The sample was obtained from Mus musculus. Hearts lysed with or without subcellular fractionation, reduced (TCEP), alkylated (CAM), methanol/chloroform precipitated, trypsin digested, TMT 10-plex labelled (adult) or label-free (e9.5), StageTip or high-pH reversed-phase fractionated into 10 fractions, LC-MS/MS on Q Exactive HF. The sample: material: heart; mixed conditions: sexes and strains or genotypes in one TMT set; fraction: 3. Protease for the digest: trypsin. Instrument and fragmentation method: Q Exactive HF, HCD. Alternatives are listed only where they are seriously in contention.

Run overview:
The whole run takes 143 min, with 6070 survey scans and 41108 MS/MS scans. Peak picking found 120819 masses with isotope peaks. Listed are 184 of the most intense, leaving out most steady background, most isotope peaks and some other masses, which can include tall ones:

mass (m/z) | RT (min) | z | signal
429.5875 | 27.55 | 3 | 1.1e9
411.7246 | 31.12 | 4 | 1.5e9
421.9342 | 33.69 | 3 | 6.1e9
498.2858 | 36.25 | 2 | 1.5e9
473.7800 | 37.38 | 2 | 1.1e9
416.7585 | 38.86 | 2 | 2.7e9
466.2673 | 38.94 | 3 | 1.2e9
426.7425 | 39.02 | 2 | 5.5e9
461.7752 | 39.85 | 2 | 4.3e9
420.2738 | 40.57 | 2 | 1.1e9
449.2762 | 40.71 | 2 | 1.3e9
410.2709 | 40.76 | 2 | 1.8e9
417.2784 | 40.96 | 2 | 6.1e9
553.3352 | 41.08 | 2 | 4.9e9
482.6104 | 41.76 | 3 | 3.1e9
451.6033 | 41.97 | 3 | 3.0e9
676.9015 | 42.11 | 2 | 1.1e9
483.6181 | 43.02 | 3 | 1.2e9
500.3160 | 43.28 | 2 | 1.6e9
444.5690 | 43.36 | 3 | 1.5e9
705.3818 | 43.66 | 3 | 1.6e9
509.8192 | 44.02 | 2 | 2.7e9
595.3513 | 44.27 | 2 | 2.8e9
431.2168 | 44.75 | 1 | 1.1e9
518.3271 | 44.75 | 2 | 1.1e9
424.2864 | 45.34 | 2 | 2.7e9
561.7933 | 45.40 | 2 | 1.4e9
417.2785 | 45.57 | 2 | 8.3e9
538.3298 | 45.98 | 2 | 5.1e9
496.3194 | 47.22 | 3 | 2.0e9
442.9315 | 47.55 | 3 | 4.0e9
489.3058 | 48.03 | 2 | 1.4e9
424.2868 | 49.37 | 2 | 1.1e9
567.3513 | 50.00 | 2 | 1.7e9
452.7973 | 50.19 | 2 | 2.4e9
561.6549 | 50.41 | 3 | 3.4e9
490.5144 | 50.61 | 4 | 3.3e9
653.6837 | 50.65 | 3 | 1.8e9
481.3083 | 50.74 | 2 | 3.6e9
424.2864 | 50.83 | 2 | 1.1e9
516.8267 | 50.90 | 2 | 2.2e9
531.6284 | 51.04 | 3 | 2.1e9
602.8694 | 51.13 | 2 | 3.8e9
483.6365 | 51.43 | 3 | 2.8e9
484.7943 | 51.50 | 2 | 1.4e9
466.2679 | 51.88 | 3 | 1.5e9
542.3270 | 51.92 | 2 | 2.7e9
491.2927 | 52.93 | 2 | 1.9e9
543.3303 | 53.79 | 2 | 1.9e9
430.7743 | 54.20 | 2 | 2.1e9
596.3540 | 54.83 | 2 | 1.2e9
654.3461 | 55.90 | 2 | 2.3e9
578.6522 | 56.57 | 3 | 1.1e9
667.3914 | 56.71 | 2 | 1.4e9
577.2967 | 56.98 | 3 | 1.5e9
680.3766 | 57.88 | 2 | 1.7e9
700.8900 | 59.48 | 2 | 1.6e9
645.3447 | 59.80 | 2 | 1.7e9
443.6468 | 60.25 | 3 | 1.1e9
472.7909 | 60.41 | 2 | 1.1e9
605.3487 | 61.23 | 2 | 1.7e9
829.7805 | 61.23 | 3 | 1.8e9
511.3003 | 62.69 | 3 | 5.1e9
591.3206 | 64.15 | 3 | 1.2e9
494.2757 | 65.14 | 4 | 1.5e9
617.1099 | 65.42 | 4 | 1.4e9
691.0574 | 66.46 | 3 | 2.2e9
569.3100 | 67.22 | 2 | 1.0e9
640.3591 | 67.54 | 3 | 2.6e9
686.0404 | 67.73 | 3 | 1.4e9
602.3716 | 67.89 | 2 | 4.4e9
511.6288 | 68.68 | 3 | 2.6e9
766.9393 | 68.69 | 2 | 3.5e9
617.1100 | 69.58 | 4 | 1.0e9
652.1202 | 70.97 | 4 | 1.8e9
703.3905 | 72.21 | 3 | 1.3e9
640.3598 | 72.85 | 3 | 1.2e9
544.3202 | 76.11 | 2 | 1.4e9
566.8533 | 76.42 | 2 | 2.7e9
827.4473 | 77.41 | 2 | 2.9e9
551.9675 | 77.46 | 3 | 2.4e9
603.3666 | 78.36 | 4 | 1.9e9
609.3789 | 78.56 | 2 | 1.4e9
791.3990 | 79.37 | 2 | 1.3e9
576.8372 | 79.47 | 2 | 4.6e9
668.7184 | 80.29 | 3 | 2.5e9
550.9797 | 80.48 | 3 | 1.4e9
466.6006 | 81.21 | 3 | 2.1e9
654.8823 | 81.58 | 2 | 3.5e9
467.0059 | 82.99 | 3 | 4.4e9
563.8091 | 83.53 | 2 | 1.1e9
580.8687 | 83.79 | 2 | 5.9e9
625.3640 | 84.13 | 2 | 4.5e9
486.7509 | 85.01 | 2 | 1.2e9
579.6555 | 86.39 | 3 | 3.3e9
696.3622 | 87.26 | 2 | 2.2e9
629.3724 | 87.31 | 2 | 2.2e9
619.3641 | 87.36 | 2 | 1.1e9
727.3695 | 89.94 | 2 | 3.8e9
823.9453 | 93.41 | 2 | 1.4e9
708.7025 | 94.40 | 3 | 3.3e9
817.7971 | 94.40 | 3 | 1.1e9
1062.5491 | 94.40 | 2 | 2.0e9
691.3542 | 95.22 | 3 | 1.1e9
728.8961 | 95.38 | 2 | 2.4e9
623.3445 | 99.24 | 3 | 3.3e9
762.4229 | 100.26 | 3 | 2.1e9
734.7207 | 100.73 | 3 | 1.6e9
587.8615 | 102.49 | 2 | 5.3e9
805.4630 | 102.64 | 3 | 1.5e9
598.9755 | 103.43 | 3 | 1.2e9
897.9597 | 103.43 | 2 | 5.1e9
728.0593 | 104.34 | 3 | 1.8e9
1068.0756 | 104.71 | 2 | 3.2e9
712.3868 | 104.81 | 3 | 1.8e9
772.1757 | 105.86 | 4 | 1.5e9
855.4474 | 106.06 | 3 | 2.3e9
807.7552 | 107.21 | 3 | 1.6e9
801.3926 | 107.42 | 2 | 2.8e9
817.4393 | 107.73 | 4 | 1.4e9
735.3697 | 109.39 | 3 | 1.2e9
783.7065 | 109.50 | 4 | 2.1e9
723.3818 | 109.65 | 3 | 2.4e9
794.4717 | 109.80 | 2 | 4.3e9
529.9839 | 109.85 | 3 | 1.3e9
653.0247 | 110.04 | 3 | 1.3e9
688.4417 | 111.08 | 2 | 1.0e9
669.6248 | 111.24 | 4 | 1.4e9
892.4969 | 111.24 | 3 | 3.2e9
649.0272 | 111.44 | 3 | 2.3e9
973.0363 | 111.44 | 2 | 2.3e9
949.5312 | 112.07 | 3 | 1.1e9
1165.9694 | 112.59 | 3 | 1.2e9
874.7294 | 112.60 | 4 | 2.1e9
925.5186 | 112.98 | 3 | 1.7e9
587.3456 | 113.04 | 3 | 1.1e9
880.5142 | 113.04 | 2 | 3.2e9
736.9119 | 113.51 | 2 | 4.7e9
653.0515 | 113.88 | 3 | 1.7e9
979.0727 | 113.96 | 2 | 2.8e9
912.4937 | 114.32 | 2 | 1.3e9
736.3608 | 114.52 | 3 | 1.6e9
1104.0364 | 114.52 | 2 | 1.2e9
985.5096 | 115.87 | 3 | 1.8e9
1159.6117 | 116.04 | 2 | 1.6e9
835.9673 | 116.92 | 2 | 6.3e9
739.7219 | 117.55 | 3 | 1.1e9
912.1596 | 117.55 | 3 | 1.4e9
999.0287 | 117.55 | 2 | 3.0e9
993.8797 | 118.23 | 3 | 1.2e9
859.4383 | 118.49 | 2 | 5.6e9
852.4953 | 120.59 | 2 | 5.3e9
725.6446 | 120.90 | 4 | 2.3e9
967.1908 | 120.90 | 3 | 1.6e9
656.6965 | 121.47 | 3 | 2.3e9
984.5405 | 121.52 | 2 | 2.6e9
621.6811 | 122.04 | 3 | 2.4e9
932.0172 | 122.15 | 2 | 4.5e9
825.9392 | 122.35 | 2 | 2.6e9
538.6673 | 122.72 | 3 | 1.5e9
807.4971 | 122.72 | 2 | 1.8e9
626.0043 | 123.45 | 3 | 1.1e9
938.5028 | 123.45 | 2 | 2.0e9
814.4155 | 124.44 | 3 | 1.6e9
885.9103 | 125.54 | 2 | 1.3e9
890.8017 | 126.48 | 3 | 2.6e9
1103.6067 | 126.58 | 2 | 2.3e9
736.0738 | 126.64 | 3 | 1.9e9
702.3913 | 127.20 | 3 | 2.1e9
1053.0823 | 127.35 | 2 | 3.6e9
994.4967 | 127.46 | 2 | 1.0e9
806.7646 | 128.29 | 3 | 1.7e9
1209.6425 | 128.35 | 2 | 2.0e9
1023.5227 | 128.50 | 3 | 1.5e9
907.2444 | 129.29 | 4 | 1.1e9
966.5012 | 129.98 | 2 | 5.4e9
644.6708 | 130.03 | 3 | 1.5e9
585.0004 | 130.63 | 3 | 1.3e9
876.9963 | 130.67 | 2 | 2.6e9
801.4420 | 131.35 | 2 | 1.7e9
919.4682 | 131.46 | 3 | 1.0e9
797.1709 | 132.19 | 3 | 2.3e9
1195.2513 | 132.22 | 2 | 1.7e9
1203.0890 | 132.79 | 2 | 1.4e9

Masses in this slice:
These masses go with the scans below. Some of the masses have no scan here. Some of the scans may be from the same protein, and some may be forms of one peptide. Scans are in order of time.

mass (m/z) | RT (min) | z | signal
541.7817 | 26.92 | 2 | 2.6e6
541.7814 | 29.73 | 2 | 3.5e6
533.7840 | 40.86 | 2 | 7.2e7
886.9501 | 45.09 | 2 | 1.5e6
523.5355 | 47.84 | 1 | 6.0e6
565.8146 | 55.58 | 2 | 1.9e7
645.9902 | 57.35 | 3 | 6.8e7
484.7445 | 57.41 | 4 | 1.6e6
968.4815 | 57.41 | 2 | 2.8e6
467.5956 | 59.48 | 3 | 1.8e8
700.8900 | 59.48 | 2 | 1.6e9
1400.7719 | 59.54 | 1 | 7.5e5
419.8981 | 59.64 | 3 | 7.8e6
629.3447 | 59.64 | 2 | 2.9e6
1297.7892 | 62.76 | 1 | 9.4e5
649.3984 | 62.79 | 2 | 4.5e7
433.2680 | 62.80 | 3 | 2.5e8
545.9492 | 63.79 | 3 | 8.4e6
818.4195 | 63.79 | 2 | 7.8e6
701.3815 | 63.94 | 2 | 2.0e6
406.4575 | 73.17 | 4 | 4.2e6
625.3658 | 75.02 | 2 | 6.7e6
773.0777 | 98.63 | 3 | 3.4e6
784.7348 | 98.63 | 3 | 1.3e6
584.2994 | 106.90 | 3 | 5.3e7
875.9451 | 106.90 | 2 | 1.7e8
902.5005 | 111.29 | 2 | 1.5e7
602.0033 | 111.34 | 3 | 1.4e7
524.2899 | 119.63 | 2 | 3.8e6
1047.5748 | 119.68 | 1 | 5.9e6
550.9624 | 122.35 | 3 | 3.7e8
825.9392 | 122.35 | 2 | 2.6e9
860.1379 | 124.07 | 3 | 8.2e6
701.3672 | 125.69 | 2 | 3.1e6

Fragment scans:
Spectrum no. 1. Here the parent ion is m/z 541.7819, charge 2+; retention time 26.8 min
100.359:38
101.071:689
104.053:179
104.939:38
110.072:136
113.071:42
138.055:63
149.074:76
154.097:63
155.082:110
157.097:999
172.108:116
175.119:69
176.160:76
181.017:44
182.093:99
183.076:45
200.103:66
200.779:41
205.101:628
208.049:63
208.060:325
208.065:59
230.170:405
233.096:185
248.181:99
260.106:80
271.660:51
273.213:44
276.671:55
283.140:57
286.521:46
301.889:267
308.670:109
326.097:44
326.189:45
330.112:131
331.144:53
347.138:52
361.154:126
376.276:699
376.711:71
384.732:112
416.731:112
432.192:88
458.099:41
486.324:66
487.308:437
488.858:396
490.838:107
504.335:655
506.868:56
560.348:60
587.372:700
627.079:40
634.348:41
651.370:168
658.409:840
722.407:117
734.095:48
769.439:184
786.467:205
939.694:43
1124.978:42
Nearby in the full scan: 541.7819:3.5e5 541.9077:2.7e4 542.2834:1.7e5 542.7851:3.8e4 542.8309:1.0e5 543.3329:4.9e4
Peptide call: TMQAM[Oxidation]QK[TMT6plex] (prob. 99%)
From: Alpha-actinin-2 (Actn2, Q9JI91)
Marked peaks: y1 at 376.276; y2 at 504.335; y3 at 651.370; y4 at 722.407; b2 at 233.096; b3 at 361.154; b4 at 432.192; y2-18 at 486.324; y2-17 at 487.308; y3-64 at 587.372; y3-17 at 634.348; y4-64 at 658.409; y5-64 at 786.467; a2 at 205.101; internal MQA at 331.144; internal QAM[Oxidation] at 347.138; Imm-Q at 101.071; Imm-M at 104.053; whole tag at 230.170

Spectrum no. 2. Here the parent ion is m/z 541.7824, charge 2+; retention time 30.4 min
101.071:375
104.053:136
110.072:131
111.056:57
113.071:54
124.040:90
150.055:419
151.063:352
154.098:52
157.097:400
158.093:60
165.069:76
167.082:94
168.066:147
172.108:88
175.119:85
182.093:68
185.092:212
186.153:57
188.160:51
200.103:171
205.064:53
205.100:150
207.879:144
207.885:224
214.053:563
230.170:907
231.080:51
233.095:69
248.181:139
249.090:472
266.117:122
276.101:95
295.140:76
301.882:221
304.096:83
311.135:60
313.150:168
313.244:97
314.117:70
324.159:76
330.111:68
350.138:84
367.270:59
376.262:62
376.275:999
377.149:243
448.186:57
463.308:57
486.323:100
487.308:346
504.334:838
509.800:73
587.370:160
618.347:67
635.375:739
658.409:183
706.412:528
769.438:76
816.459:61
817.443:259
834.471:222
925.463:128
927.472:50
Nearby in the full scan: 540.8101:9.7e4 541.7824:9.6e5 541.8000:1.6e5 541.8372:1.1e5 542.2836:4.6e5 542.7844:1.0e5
Peptide call: TM[Oxidation]QAMQK[TMT6plex] (prob. 99%)
From: Alpha-actinin-2 (Actn2, Q9JI91)
Marked peaks: y1 at 376.275; y2 at 504.334; y3 at 635.375; y4 at 706.412; y5 at 834.471; b2 at 249.090; b3 at 377.149; b4 at 448.186; y2-18 at 486.323; y2-17 at 487.308; y3-17 at 618.347; y5-17 at 817.443; b2-64 at 185.092; b2-18 at 231.080; b3-64 at 313.150; Imm-Q at 101.071; Imm-M at 104.053; whole tag at 230.170

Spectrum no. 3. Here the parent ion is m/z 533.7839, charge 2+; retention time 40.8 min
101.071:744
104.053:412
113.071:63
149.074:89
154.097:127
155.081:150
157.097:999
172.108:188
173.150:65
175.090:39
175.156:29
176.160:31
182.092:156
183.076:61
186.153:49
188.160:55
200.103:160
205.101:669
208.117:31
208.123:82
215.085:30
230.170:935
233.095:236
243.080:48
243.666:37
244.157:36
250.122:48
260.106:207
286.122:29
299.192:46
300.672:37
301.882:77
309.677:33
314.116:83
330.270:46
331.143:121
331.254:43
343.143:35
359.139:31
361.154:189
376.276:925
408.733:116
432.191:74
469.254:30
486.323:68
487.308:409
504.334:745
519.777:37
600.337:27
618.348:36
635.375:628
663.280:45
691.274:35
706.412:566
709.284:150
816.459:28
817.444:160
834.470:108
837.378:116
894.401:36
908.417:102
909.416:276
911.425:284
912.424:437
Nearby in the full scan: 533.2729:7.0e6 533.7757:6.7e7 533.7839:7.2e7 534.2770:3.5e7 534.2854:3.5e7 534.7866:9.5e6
Compared with scan 1, this peptide measures about 16.00 Da lighter. The peaks in common include scan 1's b2, b3, b4, y1 and y2. Moved by the same mass: scan 1's y3 to 635.375, y4 to 706.412.
Peptide call: TMQAMQK[TMT6plex] (prob. 99%)
From: Alpha-actinin-2 (Actn2, Q9JI91)
Marked peaks: y1 at 376.276; y2 at 504.334; y3 at 635.375; y4 at 706.412; y5 at 834.470; b2 at 233.095; b3 at 361.154; b4 at 432.191; y2-18 at 486.323; y2-17 at 487.308; y3-17 at 618.348; y5-17 at 817.444; b2-18 at 215.085; b3-18 at 343.143; a2 at 205.101; internal QA-28 at 172.108; internal QA at 200.103; internal MQ at 260.106; internal MQA at 331.143; Imm-Q at 101.071; Imm-M at 104.053; whole tag at 230.170

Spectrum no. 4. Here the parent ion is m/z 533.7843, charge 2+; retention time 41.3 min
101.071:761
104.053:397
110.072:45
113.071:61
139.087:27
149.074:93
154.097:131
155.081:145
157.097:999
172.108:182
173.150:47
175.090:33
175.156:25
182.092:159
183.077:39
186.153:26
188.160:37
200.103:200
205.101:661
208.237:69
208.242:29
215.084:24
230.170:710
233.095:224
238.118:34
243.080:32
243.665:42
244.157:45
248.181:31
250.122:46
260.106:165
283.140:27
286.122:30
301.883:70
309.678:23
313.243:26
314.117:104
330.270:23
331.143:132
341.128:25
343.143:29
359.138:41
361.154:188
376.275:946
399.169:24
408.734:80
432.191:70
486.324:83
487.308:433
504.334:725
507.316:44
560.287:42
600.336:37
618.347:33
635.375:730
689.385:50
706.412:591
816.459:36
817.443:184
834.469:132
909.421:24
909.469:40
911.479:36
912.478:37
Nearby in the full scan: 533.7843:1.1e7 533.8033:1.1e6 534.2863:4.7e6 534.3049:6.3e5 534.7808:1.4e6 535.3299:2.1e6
The same precursor as scan 3 and at about the same time. Recurring here: that scan's b2, b3, b4, y1, y2, y3, y4 and y5.
Peptide call: TMQAMQK[TMT6plex] (prob. 99%)
From: Alpha-actinin-2 (Actn2, Q9JI91)
Marked peaks: y1 at 376.275; y2 at 504.334; y3 at 635.375; y4 at 706.412; y5 at 834.469; b2 at 233.095; b3 at 361.154; b4 at 432.191; y2-18 at 486.324; y2-17 at 487.308; y3-17 at 618.347; y4-17 at 689.385; y5-17 at 817.443; b2-18 at 215.084; b3-18 at 343.143; a2 at 205.101; internal QA-28 at 172.108; internal QA at 200.103; internal MQ at 260.106; internal MQA at 331.143; Imm-Q at 101.071; Imm-M at 104.053; whole tag at 230.170

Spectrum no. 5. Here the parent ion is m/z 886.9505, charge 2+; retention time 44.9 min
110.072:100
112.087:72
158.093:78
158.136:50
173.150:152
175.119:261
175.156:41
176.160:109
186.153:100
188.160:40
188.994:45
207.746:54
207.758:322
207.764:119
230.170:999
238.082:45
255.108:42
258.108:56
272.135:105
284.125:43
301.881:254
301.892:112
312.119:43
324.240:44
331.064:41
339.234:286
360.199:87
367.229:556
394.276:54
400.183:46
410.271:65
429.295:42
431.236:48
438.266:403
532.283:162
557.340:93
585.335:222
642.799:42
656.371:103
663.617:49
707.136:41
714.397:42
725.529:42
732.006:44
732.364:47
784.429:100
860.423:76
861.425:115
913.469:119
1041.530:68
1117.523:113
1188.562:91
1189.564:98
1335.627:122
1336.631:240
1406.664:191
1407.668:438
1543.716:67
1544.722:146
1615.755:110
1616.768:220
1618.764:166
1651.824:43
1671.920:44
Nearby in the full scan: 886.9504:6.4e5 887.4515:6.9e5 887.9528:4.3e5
Peptide call: [TMT6plex]-HAFAGAEQAETAANR (prob. 99%)
From: Alpha-actinin-2 (Actn2, Q9JI91) (or a close relative)
Marked peaks: y1 at 175.119; y3 at 360.199; y4 at 431.236; y5 at 532.283; y7 at 732.364; y8 at 860.423; y11 at 1117.523; y12 at 1188.562; y13 at 1335.627; y14 at 1406.664; b1 at 367.229; b2 at 438.266; b3 at 585.335; b4 at 656.371; b6 at 784.429; b7 at 913.469; b8 at 1041.530; y1-17 at 158.093; y2-17 at 272.135; a1 at 339.234; a2 at 410.271; a3 at 557.340; internal EQ at 258.108; internal AEQA at 400.183; Imm-H at 110.072; Imm-R-17 at 112.087; whole tag at 230.170; y12 13C at 1189.564

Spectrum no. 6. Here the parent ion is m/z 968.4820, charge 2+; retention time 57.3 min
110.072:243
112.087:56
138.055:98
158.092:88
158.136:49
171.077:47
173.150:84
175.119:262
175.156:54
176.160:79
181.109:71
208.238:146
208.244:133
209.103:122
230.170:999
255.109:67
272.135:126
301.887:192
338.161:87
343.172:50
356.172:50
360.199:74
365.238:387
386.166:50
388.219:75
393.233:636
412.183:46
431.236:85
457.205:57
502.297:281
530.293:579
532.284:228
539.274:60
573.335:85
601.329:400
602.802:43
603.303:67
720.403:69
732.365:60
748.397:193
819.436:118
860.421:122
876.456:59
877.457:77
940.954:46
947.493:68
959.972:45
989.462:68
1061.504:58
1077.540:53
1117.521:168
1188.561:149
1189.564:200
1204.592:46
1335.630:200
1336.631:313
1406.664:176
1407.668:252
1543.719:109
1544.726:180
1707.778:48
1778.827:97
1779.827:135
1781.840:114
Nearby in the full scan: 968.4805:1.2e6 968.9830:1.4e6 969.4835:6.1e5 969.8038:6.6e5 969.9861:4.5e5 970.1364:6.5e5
Relative to scan 5, this peptide measures about 163.06 Da heavier. Recurring here: that scan's y4, y5, y7, y8, y11, y12, y13 and y14. Shifted by that mass: that scan's b1 to 530.293 (b2 here), b2 to 601.329 (b3 here), b3 to 748.397 (b4 here), b4 to 819.436 (b5 here), b6 to 947.493 (b7 here).
Peptide call: [TMT6plex]-YHAFAGAEQAETAANR (prob. 99%)
From: Alpha-actinin-2 (Actn2, Q9JI91) (or a close relative)
Marked peaks: y1 at 175.119; y3 at 360.199; y4 at 431.236; y5 at 532.284; y7 at 732.365; y8 at 860.421; y9 at 989.462; y11 at 1117.521; y12 at 1188.561; y13 at 1335.630; y14 at 1406.664; y15 at 1543.719; b1 at 393.233; b2 at 530.293; b3 at 601.329; b4 at 748.397; b5 at 819.436; b6 at 876.456; b7 at 947.493; b9 at 1204.592; b9^2 at 602.802; y1-17 at 158.092; y2-17 at 272.135; y3-17 at 343.172; a1 at 365.238; a2 at 502.297; a3 at 573.335; a4 at 720.403; precursor-17^2 at 959.972; internal HA-28 at 181.109; internal HA at 209.103; internal HAF at 356.172; internal GAEQ at 386.166; Imm-H at 110.072; Imm-R-17 at 112.087; whole tag at 230.170; y12 13C at 1189.564; y13 13C at 1336.631; y14 13C at 1407.668; y15 13C at 1544.726

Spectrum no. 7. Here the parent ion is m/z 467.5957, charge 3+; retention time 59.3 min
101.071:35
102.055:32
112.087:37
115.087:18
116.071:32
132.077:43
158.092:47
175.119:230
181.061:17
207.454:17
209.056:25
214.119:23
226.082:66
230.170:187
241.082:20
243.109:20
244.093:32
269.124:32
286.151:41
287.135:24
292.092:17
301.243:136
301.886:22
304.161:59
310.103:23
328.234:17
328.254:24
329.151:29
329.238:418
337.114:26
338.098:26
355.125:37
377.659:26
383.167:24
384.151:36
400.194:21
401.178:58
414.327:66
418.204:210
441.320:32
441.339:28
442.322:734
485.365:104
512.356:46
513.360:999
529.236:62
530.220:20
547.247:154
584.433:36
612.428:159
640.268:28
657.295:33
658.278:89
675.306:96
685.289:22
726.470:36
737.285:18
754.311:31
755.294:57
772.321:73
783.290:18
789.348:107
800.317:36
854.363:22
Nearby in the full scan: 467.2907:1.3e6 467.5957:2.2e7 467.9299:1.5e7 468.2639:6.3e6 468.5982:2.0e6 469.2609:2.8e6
Peptide call: [TMT6plex]-VLAVNQENER (prob. 99%)
From: Alpha-actinin-2 (Actn2, Q9JI91)
Marked peaks: y1 at 175.119; y2 at 304.161; y3 at 418.204; y4 at 547.247; y5 at 675.306; y6 at 789.348; b1 at 329.238; b2 at 442.322; b3 at 513.360; b4 at 612.428; b5 at 726.470; y1-17 at 158.092; y2-18 at 286.151; y2-17 at 287.135; y3-18 at 400.194; y3-17 at 401.178; y4-18 at 529.236; y4-17 at 530.220; y5-18 at 657.295; y5-17 at 658.278; y5-18^2 at 329.151; y6-17 at 772.321; a1 at 301.243; a2 at 414.327; a3 at 485.365; a4 at 584.433; internal VN at 214.119; internal EN-18 at 226.082; internal NQ at 243.109; internal EN at 244.093; Imm-Q at 101.071; Imm-E at 102.055; Imm-R-17 at 112.087; whole tag at 230.170

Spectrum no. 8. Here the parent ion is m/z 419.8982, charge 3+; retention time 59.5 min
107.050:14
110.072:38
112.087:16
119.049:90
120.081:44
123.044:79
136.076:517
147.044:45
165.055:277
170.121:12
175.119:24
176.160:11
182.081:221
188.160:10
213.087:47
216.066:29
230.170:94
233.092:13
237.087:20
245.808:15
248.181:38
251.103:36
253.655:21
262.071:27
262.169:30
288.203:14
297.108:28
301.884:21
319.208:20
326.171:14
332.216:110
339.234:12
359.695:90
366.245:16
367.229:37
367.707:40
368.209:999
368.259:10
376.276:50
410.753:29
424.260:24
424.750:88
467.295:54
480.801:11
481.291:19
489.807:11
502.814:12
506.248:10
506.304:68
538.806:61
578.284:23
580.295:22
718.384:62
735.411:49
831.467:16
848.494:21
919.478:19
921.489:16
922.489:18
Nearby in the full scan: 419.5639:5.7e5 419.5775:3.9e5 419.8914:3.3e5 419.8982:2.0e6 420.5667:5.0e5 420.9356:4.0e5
Peptide call: [TMT6plex]-HRPDLIDY (prob. 99%)
From: Alpha-actinin-2 (Actn2, Q9JI91) (or a close relative)
Marked peaks: y1 at 182.081; y2 at 297.108; b1 at 367.229; b2^2 at 262.169; b4 at 735.411; b4^2 at 368.209; b5 at 848.494; b5^2 at 424.750; b6^2 at 481.291; b7^2 at 538.806; b2-17 at 506.304; b2-17^2 at 253.655; b4-17 at 718.384; b4-17^2 at 359.695; b5-17 at 831.467; a1 at 339.234; internal PD at 213.087; internal PDL at 326.171; Imm-H at 110.072; Imm-R-17 at 112.087; Imm-Y at 136.076; whole tag at 230.170

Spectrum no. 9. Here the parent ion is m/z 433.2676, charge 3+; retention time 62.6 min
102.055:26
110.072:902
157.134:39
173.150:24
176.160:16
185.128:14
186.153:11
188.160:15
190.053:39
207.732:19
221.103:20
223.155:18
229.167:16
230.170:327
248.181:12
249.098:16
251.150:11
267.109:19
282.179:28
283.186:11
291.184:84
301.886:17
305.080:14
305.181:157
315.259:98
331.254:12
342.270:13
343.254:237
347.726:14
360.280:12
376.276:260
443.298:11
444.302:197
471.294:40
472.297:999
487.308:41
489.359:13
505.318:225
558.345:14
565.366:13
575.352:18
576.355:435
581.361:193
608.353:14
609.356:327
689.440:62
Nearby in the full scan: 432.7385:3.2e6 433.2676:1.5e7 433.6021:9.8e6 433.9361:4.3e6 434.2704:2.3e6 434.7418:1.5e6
Peptide call: [TMT6plex]-LEHLAEK[TMT6plex] (prob. 99%)
From: Alpha-actinin-2 (Actn2, Q9JI91)
Marked peaks: y1 at 376.276; y2 at 505.318; y3 at 576.355; y4 at 689.440; b1 at 343.254; b2 at 472.297; b3 at 609.356; b3^2 at 305.181; y2-18 at 487.308; y3-18 at 558.345; a1 at 315.259; a2 at 444.302; a3 at 581.361; internal LA-28 at 157.134; internal LA at 185.128; internal HL-28 at 223.155; internal EH-18 at 249.098; internal HL at 251.150; internal EH at 267.109; Imm-E at 102.055; Imm-H at 110.072; whole tag at 230.170

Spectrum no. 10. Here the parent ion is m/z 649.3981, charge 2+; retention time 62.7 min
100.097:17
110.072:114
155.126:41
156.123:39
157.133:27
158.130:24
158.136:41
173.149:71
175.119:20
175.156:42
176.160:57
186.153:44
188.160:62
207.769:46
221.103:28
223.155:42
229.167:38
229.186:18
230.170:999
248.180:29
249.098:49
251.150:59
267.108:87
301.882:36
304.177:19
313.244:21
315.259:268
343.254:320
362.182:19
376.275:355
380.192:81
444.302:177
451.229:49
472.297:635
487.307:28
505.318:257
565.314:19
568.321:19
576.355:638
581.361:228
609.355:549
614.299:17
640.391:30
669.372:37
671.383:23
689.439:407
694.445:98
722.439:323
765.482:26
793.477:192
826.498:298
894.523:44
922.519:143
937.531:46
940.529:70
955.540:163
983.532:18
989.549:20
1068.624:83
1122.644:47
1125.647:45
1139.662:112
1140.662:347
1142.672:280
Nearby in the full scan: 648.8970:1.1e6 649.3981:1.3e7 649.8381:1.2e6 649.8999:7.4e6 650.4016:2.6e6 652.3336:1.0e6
Same neutral mass as scan 9, at another charge and at about the same time. Recurring here: that scan's b1, b2, b3, y1, y2, y3 and y4.
Peptide call: [TMT6plex]-LEHLAEK[TMT6plex] (prob. 99%)
From: Alpha-actinin-2 (Actn2, Q9JI91)
Marked peaks: y1 at 376.275; y2 at 505.318; y3 at 576.355; y4 at 689.439; y5 at 826.498; y6 at 955.540; b1 at 343.254; b2 at 472.297; b3 at 609.355; b4 at 722.439; b5 at 793.477; b6 at 922.519; y2-18 at 487.307; y6-18 at 937.531; a1 at 315.259; a2 at 444.302; a3 at 581.361; a4 at 694.445; a5 at 765.482; a6 at 894.523; precursor-18^2 at 640.391; internal HL-28 at 223.155; internal EH-18 at 249.098; internal HL at 251.150; internal EH at 267.108; internal EHL-18 at 362.182; internal EHL at 380.192; internal EHLA at 451.229; Imm-H at 110.072; whole tag at 230.170

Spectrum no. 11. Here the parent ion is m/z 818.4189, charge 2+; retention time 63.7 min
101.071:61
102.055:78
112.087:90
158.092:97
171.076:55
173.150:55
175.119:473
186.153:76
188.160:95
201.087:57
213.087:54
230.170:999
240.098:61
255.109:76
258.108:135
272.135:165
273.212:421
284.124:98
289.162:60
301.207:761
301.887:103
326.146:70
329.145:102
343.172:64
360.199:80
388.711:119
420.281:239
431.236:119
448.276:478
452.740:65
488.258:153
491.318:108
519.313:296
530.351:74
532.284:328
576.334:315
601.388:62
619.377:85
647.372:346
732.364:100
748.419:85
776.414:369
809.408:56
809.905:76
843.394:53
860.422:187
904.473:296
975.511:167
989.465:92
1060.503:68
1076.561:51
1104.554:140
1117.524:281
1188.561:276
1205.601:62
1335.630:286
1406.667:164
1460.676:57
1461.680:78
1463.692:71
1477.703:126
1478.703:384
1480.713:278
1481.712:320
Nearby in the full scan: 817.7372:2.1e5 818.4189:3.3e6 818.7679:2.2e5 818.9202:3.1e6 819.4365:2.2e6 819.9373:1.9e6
Against scan 5, this peptide measures about 137.06 Da lighter. Shared peaks include scan 5's y3, y4, y5, y7, y8, y11, y12 and y13. Moved by the same mass: scan 5's b2 to 301.207 (b1 here), b3 to 448.276 (b2 here), b4 to 519.313 (b3 here), b6 to 647.372 (b5 here), b7 to 776.414 (b6 here).
Peptide call: [TMT6plex]-AFAGAEQAETAANR (prob. 99%)
From: Alpha-actinin-2 (Actn2, Q9JI91) (or a close relative)
Marked peaks: y1 at 175.119; y2 at 289.162; y3 at 360.199; y4 at 431.236; y5 at 532.284; y7 at 732.364; y8 at 860.422; y9 at 989.465; y10 at 1060.503; y11 at 1117.524; y12 at 1188.561; y13 at 1335.630; b1 at 301.207; b2 at 448.276; b3 at 519.313; b4 at 576.334; b5 at 647.372; b6 at 776.414; b7 at 904.473; b8 at 975.511; b9 at 1104.554; b10 at 1205.601; y1-17 at 158.092; y2-17 at 272.135; y3-17 at 343.172; y8-17 at 843.394; a1 at 273.212; a2 at 420.281; a3 at 491.318; a5 at 619.377; a6 at 748.419; a9 at 1076.561; precursor-18^2 at 809.408; precursor-17^2 at 809.905; internal AE at 201.087; internal EQ-18 at 240.098; internal EQ at 258.108; internal AEQ at 329.145; Imm-Q at 101.071; Imm-E at 102.055; Imm-R-17 at 112.087; whole tag at 230.170

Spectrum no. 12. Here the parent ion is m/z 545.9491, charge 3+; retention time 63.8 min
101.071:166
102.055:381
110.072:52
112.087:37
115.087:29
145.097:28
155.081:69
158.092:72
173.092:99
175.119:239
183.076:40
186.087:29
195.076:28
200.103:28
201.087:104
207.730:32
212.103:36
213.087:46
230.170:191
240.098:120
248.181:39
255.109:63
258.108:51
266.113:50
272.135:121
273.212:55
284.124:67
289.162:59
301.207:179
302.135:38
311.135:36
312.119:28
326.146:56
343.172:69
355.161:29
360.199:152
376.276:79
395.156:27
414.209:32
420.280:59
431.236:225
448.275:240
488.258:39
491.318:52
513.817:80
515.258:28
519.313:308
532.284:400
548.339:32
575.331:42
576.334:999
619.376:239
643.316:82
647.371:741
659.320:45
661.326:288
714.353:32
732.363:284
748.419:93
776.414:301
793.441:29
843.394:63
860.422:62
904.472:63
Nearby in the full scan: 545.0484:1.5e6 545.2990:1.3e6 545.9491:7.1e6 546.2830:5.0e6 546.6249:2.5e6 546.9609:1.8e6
Same neutral mass as scan 11, at another charge and at about the same time. Recurring here: that scan's b7, y1, y2, y3, y4, y5, y7 and y8.
Peptide call: [TMT6plex]-AFAGAEQAETAANR (prob. 99%)
From: Alpha-actinin-2 (Actn2, Q9JI91) (or a close relative)
Marked peaks: y1 at 175.119; y2 at 289.162; y3 at 360.199; y4 at 431.236; y5 at 532.284; y6 at 661.326; y7 at 732.363; y8 at 860.422; b1 at 301.207; b2 at 448.275; b3 at 519.313; b4 at 576.334; b5 at 647.371; b6 at 776.414; b7 at 904.472; y1-17 at 158.092; y2-17 at 272.135; y3-17 at 343.172; y4-17 at 414.209; y5-17 at 515.258; y6-18 at 643.316; y7-18 at 714.353; y8-17 at 843.394; a1 at 273.212; a2 at 420.280; a3 at 491.318; a4 at 548.339; a5 at 619.376; a6 at 748.419; internal TA-28 at 145.097; internal TA-18 at 155.081; internal TA at 173.092; internal AE-18 at 183.076; internal AN at 186.087; internal QA at 200.103; internal AE at 201.087; internal EQ-18 at 240.098; internal EQ at 258.108; internal AET-18 at 284.124; internal AET at 302.135; Imm-Q at 101.071; Imm-E at 102.055; Imm-R-17 at 112.087; whole tag at 230.170

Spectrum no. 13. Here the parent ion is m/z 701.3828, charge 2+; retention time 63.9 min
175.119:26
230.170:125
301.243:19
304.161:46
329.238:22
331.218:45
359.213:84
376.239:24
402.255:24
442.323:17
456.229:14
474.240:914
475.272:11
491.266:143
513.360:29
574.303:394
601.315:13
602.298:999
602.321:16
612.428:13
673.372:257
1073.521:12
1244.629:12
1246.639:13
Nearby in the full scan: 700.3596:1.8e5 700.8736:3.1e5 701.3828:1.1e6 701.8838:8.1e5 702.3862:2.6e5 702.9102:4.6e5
Against scan 7, this peptide measures about 0.99 Da heavier. Shared peaks include that scan's b1, b2, b3, b4, y1 and y2.
Peptide call: [TMT6plex]-VLAVNQEN[Deamidated]ER (prob. 50%); [TMT6plex]-VLAVN[Deamidated]QENER (prob. 25%); [TMT6plex]-VLAVNQ[Deamidated]ENER (prob. 10%)
From: Alpha-actinin-2 (Actn2, Q9JI91)
Marked peaks, assuming the first: y1 at 175.119; y2 at 304.161; y9 at 1073.521; b1 at 329.238; b2 at 442.323; b3 at 513.360; b4 at 612.428; a1 at 301.243; whole tag at 230.170

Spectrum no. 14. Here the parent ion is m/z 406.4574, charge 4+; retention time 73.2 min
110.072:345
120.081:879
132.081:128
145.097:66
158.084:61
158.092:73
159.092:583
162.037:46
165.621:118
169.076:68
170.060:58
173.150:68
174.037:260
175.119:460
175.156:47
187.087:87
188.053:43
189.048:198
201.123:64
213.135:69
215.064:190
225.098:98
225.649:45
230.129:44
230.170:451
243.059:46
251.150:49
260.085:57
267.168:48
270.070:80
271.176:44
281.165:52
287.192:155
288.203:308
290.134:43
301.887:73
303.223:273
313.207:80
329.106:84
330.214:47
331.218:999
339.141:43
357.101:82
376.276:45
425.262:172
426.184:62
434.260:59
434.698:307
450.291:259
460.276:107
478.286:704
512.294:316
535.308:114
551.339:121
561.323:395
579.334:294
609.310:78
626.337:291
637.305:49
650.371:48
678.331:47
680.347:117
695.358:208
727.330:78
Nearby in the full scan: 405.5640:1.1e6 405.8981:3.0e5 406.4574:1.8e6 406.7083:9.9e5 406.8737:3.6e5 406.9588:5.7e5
Peptide call: [TMT6plex]-TFTAWC[Carbamidomethyl]NSHLR selected as M+1 (prob. 90%)
From: Alpha-actinin-2 (Actn2, Q9JI91) (or a close relative)
Marked peaks: y1 at 175.119; y2 at 288.203; y3 at 425.262; y3^2 at 213.135; y4 at 512.294; y5 at 626.337; b1 at 331.218; b2 at 478.286; b3 at 579.334; b4 at 650.371; y1-17 at 158.092; y2-17 at 271.176; y5-17 at 609.310; b2-18 at 460.276; b3-18 at 561.323; a1 at 303.223; a2 at 450.291; a3 at 551.339; internal SH at 225.098; internal HL at 251.150; internal NSH at 339.141; Imm-H at 110.072; Imm-F at 120.081; Imm-W at 159.092; whole tag at 230.170

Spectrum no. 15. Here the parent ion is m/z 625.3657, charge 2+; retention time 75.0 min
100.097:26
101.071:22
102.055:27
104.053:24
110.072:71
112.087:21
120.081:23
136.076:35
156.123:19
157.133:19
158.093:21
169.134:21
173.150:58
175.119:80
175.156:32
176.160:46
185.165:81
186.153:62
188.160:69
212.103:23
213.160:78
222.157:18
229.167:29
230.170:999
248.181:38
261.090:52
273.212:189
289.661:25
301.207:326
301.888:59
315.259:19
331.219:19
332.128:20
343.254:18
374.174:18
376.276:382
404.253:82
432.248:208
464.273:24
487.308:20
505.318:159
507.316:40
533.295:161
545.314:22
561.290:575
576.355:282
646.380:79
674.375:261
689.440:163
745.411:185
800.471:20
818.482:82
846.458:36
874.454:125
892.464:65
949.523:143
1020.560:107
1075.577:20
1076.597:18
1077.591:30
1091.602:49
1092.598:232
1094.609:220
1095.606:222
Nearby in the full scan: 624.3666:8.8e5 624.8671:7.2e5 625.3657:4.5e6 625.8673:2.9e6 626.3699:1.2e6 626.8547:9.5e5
Peptide call: [TMT6plex]-AMEIAEK[TMT6plex] (prob. 99%)
From: Alpha-actinin-2 (Actn2, Q9JI91)
Marked peaks: y1 at 376.276; y2 at 505.318; y3 at 576.355; y4 at 689.440; y5 at 818.482; y6 at 949.523; b1 at 301.207; b2 at 432.248; b3 at 561.290; b4 at 674.375; b5 at 745.411; b6 at 874.454; y2-18 at 487.308; y5-18 at 800.471; a1 at 273.212; a2 at 404.253; a3 at 533.295; a4 at 646.380; a6 at 846.458; internal ME at 261.090; internal MEI at 374.174; Imm-E at 102.055; Imm-M at 104.053; whole tag at 230.170

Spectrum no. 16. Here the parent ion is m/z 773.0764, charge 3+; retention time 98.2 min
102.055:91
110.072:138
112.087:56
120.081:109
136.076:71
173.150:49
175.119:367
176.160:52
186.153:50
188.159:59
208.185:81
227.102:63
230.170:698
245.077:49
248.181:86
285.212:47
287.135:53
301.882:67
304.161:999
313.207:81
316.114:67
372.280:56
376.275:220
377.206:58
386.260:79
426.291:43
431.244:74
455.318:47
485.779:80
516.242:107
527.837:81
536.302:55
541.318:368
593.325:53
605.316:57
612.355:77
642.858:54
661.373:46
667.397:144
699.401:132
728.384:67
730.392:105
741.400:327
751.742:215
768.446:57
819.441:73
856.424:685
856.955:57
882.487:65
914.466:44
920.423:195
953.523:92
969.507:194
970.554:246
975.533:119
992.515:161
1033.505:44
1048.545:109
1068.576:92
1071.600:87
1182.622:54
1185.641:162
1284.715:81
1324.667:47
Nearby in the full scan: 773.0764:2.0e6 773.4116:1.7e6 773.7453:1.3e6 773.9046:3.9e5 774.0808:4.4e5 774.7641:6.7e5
Peptide call: [TMT6plex]-M[Oxidation]LDAEDIVNTPK[TMT6plex]PDER (prob. 99%)
From: Alpha-actinin-2 (Actn2, Q9JI91)
Marked peaks: y1 at 175.119; y2 at 304.161; y4 at 516.242; y6 at 970.554; y6^2 at 485.779; y7 at 1071.600; y7^2 at 536.302; y8 at 1185.641; y8^2 at 593.325; y9 at 1284.715; y9^2 at 642.858; y10^2 at 699.401; y13^2 at 856.955; y14^2 at 914.466; b1 at 377.206; b3 at 605.316; b6 at 920.423; b7 at 1033.505; y2-17 at 287.135; y6-17 at 953.523; b2-64 at 426.291; b3-64 at 541.318; b4-64 at 612.355; b5-64 at 741.400; b6-64 at 856.424; b7-64 at 969.507; b8-64 at 1068.576; b9-64 at 1182.622; precursor-64^3 at 751.742; internal DAE at 316.114; internal PK[TMT6plex]PD at 667.397; Imm-E at 102.055; Imm-R-17 at 112.087; whole tag at 230.170

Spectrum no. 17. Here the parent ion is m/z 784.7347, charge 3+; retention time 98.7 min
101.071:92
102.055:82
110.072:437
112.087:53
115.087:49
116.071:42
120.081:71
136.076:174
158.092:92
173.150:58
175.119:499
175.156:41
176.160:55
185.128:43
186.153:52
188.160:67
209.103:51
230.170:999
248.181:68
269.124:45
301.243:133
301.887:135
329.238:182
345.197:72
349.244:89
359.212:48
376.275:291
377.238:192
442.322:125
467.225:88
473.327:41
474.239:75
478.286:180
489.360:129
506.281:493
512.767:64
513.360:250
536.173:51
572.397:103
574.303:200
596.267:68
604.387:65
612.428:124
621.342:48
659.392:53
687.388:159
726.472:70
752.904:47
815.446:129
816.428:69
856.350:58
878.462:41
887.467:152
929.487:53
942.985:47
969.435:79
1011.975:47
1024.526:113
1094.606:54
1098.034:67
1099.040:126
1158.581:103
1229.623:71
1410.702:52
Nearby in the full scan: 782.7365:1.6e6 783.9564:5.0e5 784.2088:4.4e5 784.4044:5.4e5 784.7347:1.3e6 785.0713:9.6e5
Peptide call: [TMT6plex]-VLAVNQENERLMEEYER selected as M+1 (prob. 99%)
From: Alpha-actinin-2 (Actn2, Q9JI91)
Marked peaks: y1 at 175.119; y3 at 467.225; y4 at 596.267; y6 at 856.350; y7 at 969.435; y16^2 at 1011.975; b1 at 329.238; b2 at 442.322; b3 at 513.360; b4 at 612.428; b5 at 726.472; b13^2 at 878.462; b14^2 at 942.985; b15^2 at 1024.526; y1-17 at 158.092; a1 at 301.243; Imm-Q at 101.071; Imm-E at 102.055; Imm-R-17 at 112.087; Imm-Y at 136.076; whole tag at 230.170

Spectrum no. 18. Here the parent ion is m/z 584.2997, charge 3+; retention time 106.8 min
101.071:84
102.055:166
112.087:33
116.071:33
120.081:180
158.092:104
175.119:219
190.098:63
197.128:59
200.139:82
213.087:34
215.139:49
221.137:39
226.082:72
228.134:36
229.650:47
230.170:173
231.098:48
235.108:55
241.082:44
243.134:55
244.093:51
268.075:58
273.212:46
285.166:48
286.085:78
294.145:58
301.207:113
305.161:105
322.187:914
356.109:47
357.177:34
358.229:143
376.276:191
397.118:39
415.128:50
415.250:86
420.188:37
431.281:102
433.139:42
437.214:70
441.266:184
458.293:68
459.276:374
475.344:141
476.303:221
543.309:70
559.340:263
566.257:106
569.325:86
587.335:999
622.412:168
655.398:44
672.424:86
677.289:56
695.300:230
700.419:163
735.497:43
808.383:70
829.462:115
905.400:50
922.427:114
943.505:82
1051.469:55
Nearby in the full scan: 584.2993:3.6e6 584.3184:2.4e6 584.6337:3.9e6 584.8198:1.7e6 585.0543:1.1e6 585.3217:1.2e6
Peptide call: [TMT6plex]-AGTQIENIEEDFR (prob. 99%)
From: Alpha-actinin-2 (Actn2, Q9JI91) (or a close relative)
Marked peaks: y1 at 175.119; y2 at 322.187; y3 at 437.214; y4 at 566.257; y5 at 695.300; y6 at 808.383; y7 at 922.427; y8 at 1051.469; b1 at 301.207; b2 at 358.229; b3 at 459.276; b4 at 587.335; b5 at 700.419; b6 at 829.462; b7 at 943.505; y1-17 at 158.092; y2-17 at 305.161; y3-17 at 420.188; y5-18 at 677.289; y7-17 at 905.400; b3-18 at 441.266; b4-18 at 569.325; a1 at 273.212; a3 at 431.281; a4 at 559.340; a5 at 672.424; internal NI-28 at 200.139; internal IE-28 at 215.139; internal EN-18 at 226.082; internal NI at 228.134; internal IE at 243.134; internal EN at 244.093; internal IEN at 357.177; Imm-Q at 101.071; Imm-E at 102.055; Imm-R-17 at 112.087; Imm-F at 120.081; whole tag at 230.170

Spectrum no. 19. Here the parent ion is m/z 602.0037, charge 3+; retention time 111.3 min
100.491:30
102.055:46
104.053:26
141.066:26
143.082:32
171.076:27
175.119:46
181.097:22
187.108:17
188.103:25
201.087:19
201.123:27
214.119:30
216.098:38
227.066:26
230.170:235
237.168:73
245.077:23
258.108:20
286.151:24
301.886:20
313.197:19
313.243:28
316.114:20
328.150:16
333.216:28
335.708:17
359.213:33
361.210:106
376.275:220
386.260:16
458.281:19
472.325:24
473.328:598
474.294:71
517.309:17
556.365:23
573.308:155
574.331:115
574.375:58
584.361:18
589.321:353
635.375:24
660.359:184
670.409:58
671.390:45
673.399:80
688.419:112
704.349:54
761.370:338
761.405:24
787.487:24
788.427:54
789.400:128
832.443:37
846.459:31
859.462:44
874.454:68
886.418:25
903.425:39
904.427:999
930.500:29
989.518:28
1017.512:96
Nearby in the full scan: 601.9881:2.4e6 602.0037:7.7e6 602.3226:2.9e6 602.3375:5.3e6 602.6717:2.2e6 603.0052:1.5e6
Peptide call: [TMT6plex]-MLDAEDIVNTPK[TMT6plex] (prob. 99%)
From: Alpha-actinin-2 (Actn2, Q9JI91) (or a close relative)
Marked peaks: y1 at 376.275; y2 at 473.328; y2^2 at 237.168; y3 at 574.375; y4 at 688.419; y5 at 787.487; b1 at 361.210; b2 at 474.294; b3 at 589.321; b4 at 660.359; b5 at 789.400; b6 at 904.427; b7 at 1017.512; y3-18 at 556.365; y4-18 at 670.409; y4-17 at 671.390; y4-18^2 at 335.708; b6-18 at 886.418; a1 at 333.216; a5 at 761.405; a7 at 989.518; internal NT-28 at 188.103; internal AE at 201.087; internal VN at 214.119; internal NT at 216.098; internal ED-18 at 227.066; internal ED at 245.077; internal DAE at 316.114; Imm-E at 102.055; Imm-M at 104.053; whole tag at 230.170

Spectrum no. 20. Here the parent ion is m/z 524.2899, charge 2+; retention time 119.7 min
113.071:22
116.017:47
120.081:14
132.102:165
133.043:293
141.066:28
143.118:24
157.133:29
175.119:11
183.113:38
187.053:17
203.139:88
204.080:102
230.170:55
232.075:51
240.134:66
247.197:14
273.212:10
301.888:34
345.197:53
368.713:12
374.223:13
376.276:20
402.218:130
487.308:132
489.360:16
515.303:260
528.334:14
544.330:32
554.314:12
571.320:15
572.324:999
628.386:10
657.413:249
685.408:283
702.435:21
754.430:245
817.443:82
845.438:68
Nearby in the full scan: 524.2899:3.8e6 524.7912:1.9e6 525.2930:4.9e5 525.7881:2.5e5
Peptide call: [TMT6plex]-DGLGLC[Carbamidomethyl]AL (prob. 99%)
From: Alpha-actinin-2 (Actn2, Q9JI91)
Marked peaks: y1 at 132.102; y2 at 203.139; b1 at 345.197; b2 at 402.218; b3 at 515.303; b4 at 572.324; b5 at 685.408; b6 at 845.438; b4-18 at 554.314; a2 at 374.223; a3 at 487.308; a4 at 544.330; a5 at 657.413; a6 at 817.443; internal C[Carbamidomethyl]A-28 at 204.080; internal C[Carbamidomethyl]A at 232.075; Imm-C(cam) at 133.043; whole tag at 230.170

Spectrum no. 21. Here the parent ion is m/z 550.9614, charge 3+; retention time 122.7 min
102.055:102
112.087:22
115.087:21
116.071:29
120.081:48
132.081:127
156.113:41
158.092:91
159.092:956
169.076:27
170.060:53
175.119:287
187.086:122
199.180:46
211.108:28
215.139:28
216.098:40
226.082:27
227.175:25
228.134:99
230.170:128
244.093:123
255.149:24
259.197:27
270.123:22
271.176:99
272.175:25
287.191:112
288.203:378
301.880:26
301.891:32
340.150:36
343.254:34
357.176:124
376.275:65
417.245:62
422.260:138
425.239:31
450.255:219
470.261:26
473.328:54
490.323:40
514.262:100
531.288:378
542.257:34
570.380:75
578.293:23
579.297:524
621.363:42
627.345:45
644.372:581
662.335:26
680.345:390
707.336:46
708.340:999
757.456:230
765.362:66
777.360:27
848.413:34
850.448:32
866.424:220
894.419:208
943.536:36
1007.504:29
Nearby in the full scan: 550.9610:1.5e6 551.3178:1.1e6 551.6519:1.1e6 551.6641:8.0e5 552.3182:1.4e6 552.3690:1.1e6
Peptide call: [TMT6plex]-GYEEWLLNEIR (prob. 99%)
From: Alpha-actinin-2 (Actn2, Q9JI91) (or a close relative)
Marked peaks: y1 at 175.119; y2 at 288.203; y3 at 417.245; y4 at 531.288; y5 at 644.372; y6 at 757.456; y7 at 943.536; b1 at 287.191; b2 at 450.255; b3 at 579.297; b4 at 708.340; b5 at 894.419; b6 at 1007.504; y1-17 at 158.092; y2-17 at 271.176; y4-17 at 514.262; y5-17 at 627.345; a1 at 259.197; a2 at 422.260; a4 at 680.345; a5 at 866.424; internal LL-28 at 199.180; internal NE-28 at 216.098; internal NE-18 at 226.082; internal LL at 227.175; internal LN at 228.134; internal NE at 244.093; internal LNE at 357.176; internal LLNE at 470.261; Imm-E at 102.055; Imm-R-17 at 112.087; Imm-W at 159.092; whole tag at 230.170

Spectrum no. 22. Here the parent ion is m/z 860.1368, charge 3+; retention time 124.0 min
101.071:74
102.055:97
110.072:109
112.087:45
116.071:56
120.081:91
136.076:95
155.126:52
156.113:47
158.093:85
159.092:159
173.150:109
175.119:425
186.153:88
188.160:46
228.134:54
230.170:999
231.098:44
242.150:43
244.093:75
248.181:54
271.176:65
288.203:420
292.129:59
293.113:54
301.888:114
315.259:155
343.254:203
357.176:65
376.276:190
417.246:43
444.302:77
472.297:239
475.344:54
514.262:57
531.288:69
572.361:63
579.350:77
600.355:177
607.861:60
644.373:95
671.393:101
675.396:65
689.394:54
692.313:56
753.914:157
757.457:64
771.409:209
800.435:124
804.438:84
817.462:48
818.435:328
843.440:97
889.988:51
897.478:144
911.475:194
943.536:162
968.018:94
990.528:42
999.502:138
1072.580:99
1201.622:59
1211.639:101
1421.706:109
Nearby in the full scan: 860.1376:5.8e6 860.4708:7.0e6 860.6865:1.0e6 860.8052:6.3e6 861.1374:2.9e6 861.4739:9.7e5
Against scan 21, the neutral mass is about 927.53 Da heavier. Shared peaks include that scan's y1, y2, y3, y4, y5, y6 and y7.
Peptide call: [TMT6plex]-LEQAEK[TMT6plex]GYEEWLLNEIR (prob. 99%)
From: Alpha-actinin-2 (Actn2, Q9JI91) (or a close relative)
Marked peaks: y1 at 175.119; y2 at 288.203; y3 at 417.246; y4 at 531.288; y5 at 644.373; y6 at 757.457; y7 at 943.536; y8 at 1072.580; y9 at 1201.622; y11 at 1421.706; y12^2 at 889.988; b1 at 343.254; b2 at 472.297; b3 at 600.355; b4 at 671.393; b5 at 800.435; b6^2 at 579.350; b7^2 at 607.861; b8^2 at 689.394; b9^2 at 753.914; b10^2 at 818.435; b11^2 at 911.475; b12^2 at 968.018; y1-17 at 158.093; y2-17 at 271.176; y4-17 at 514.262; a1 at 315.259; a2 at 444.302; a3 at 572.361; internal LN at 228.134; internal NE at 244.093; internal YE at 293.113; internal LNE at 357.176; Imm-Q at 101.071; Imm-E at 102.055; Imm-R-17 at 112.087; Imm-Y at 136.076; Imm-W at 159.092; whole tag at 230.170

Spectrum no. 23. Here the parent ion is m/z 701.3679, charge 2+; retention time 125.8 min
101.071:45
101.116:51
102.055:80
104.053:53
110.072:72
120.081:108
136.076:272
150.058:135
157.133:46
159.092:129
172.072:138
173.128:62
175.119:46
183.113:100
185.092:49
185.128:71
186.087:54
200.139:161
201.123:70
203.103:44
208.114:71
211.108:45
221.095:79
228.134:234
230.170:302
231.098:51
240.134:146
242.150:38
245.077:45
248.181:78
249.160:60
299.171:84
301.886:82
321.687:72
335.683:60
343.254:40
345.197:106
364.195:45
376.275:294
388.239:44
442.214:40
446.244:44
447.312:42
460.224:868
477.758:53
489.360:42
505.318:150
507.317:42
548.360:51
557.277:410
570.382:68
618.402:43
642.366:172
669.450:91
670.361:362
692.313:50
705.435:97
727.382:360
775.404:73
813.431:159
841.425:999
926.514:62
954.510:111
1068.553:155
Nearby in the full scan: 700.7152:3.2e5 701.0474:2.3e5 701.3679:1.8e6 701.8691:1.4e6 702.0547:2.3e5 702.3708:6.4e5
Peptide call: [TMT6plex]-DDPIGNINLAM (prob. 99%)
From: Alpha-actinin-2 (Actn2, Q9JI91)
Marked peaks: y1 at 150.058; y2 at 221.095; b1 at 345.197; b2 at 460.224; b3 at 557.277; b4 at 670.361; b5 at 727.382; b6 at 841.425; b7 at 954.510; b8 at 1068.553; b2-18 at 442.214; a4 at 642.366; a6 at 813.431; a7 at 926.514; internal LA-28 at 157.133; internal GN at 172.072; internal LA at 185.128; internal NI-28 at 200.139; internal NI at 228.134; internal NLA at 299.171; Imm-M at 104.053; whole tag at 230.170

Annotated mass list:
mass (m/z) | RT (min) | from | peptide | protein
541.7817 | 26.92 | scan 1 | TMQAM[Oxidation]QK[TMT6plex] | Actn2
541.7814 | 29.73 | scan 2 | TM[Oxidation]QAMQK[TMT6plex] | Actn2
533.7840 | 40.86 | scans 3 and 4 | TMQAMQK[TMT6plex] | Actn2
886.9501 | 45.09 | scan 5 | [TMT6plex]-HAFAGAEQAETAANR | Actn2 (or a close relative)
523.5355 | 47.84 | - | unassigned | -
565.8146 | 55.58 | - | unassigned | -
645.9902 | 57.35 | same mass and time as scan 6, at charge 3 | [TMT6plex]-YHAFAGAEQAETAANR | Actn2 (or a close relative)
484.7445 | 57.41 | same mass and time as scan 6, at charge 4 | [TMT6plex]-YHAFAGAEQAETAANR | Actn2 (or a close relative)
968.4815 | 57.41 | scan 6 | [TMT6plex]-YHAFAGAEQAETAANR | Actn2 (or a close relative)
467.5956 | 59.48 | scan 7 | [TMT6plex]-VLAVNQENER | Actn2
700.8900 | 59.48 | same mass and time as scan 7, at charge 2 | [TMT6plex]-VLAVNQENER | Actn2
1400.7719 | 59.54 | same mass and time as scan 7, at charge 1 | [TMT6plex]-VLAVNQENER | Actn2
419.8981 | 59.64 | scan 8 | [TMT6plex]-HRPDLIDY | Actn2 (or a close relative)
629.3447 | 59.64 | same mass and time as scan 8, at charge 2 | [TMT6plex]-HRPDLIDY | Actn2 (or a close relative)
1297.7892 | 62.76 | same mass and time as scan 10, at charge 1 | [TMT6plex]-LEHLAEK[TMT6plex] | Actn2
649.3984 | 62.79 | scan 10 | [TMT6plex]-LEHLAEK[TMT6plex] | Actn2
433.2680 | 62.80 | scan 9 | [TMT6plex]-LEHLAEK[TMT6plex] | Actn2
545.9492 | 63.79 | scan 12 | [TMT6plex]-AFAGAEQAETAANR | Actn2 (or a close relative)
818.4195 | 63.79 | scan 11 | [TMT6plex]-AFAGAEQAETAANR | Actn2 (or a close relative)
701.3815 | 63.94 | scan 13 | [TMT6plex]-VLAVNQEN[Deamidated]ER (site uncertain) | Actn2
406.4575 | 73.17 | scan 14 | [TMT6plex]-TFTAWC[Carbamidomethyl]NSHLR selected as M+1 | Actn2 (or a close relative)
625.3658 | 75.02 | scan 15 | [TMT6plex]-AMEIAEK[TMT6plex] | Actn2
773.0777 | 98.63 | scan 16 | [TMT6plex]-M[Oxidation]LDAEDIVNTPK[TMT6plex]PDER | Actn2
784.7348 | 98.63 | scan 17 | [TMT6plex]-VLAVNQENERLMEEYER selected as M+1 | Actn2
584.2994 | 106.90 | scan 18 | [TMT6plex]-AGTQIENIEEDFR | Actn2 (or a close relative)
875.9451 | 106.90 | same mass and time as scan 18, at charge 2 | [TMT6plex]-AGTQIENIEEDFR | Actn2 (or a close relative)
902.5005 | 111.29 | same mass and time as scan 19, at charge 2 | [TMT6plex]-MLDAEDIVNTPK[TMT6plex] | Actn2 (or a close relative)
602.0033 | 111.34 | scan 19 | [TMT6plex]-MLDAEDIVNTPK[TMT6plex] | Actn2 (or a close relative)
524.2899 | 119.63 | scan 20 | [TMT6plex]-DGLGLC[Carbamidomethyl]AL | Actn2
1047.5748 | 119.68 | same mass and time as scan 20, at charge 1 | [TMT6plex]-DGLGLC[Carbamidomethyl]AL | Actn2
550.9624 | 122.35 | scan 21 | [TMT6plex]-GYEEWLLNEIR | Actn2 (or a close relative)
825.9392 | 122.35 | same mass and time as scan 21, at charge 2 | [TMT6plex]-GYEEWLLNEIR | Actn2 (or a close relative)
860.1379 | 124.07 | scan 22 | [TMT6plex]-LEQAEK[TMT6plex]GYEEWLLNEIR | Actn2 (or a close relative)
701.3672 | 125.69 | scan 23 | [TMT6plex]-DDPIGNINLAM | Actn2

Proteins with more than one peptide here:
- Scans 1, 2, 3, 4, 5, 6, 7, 8, 9, 10, 11, 12, 13, 14, 15, 16, 17, 18, 19, 20, 21, 22 and 23: 17 peptides of Alpha-actinin-2 (Actn2, Q9JI91). These scans cover residues 43-53, 55-67, 182-189, 193-200, 206-221, 228-243, 253-268, 272-288, 312-318, 378-394 and 399-405 of its 894 residues. 9 of the peptides could also come from a close relative.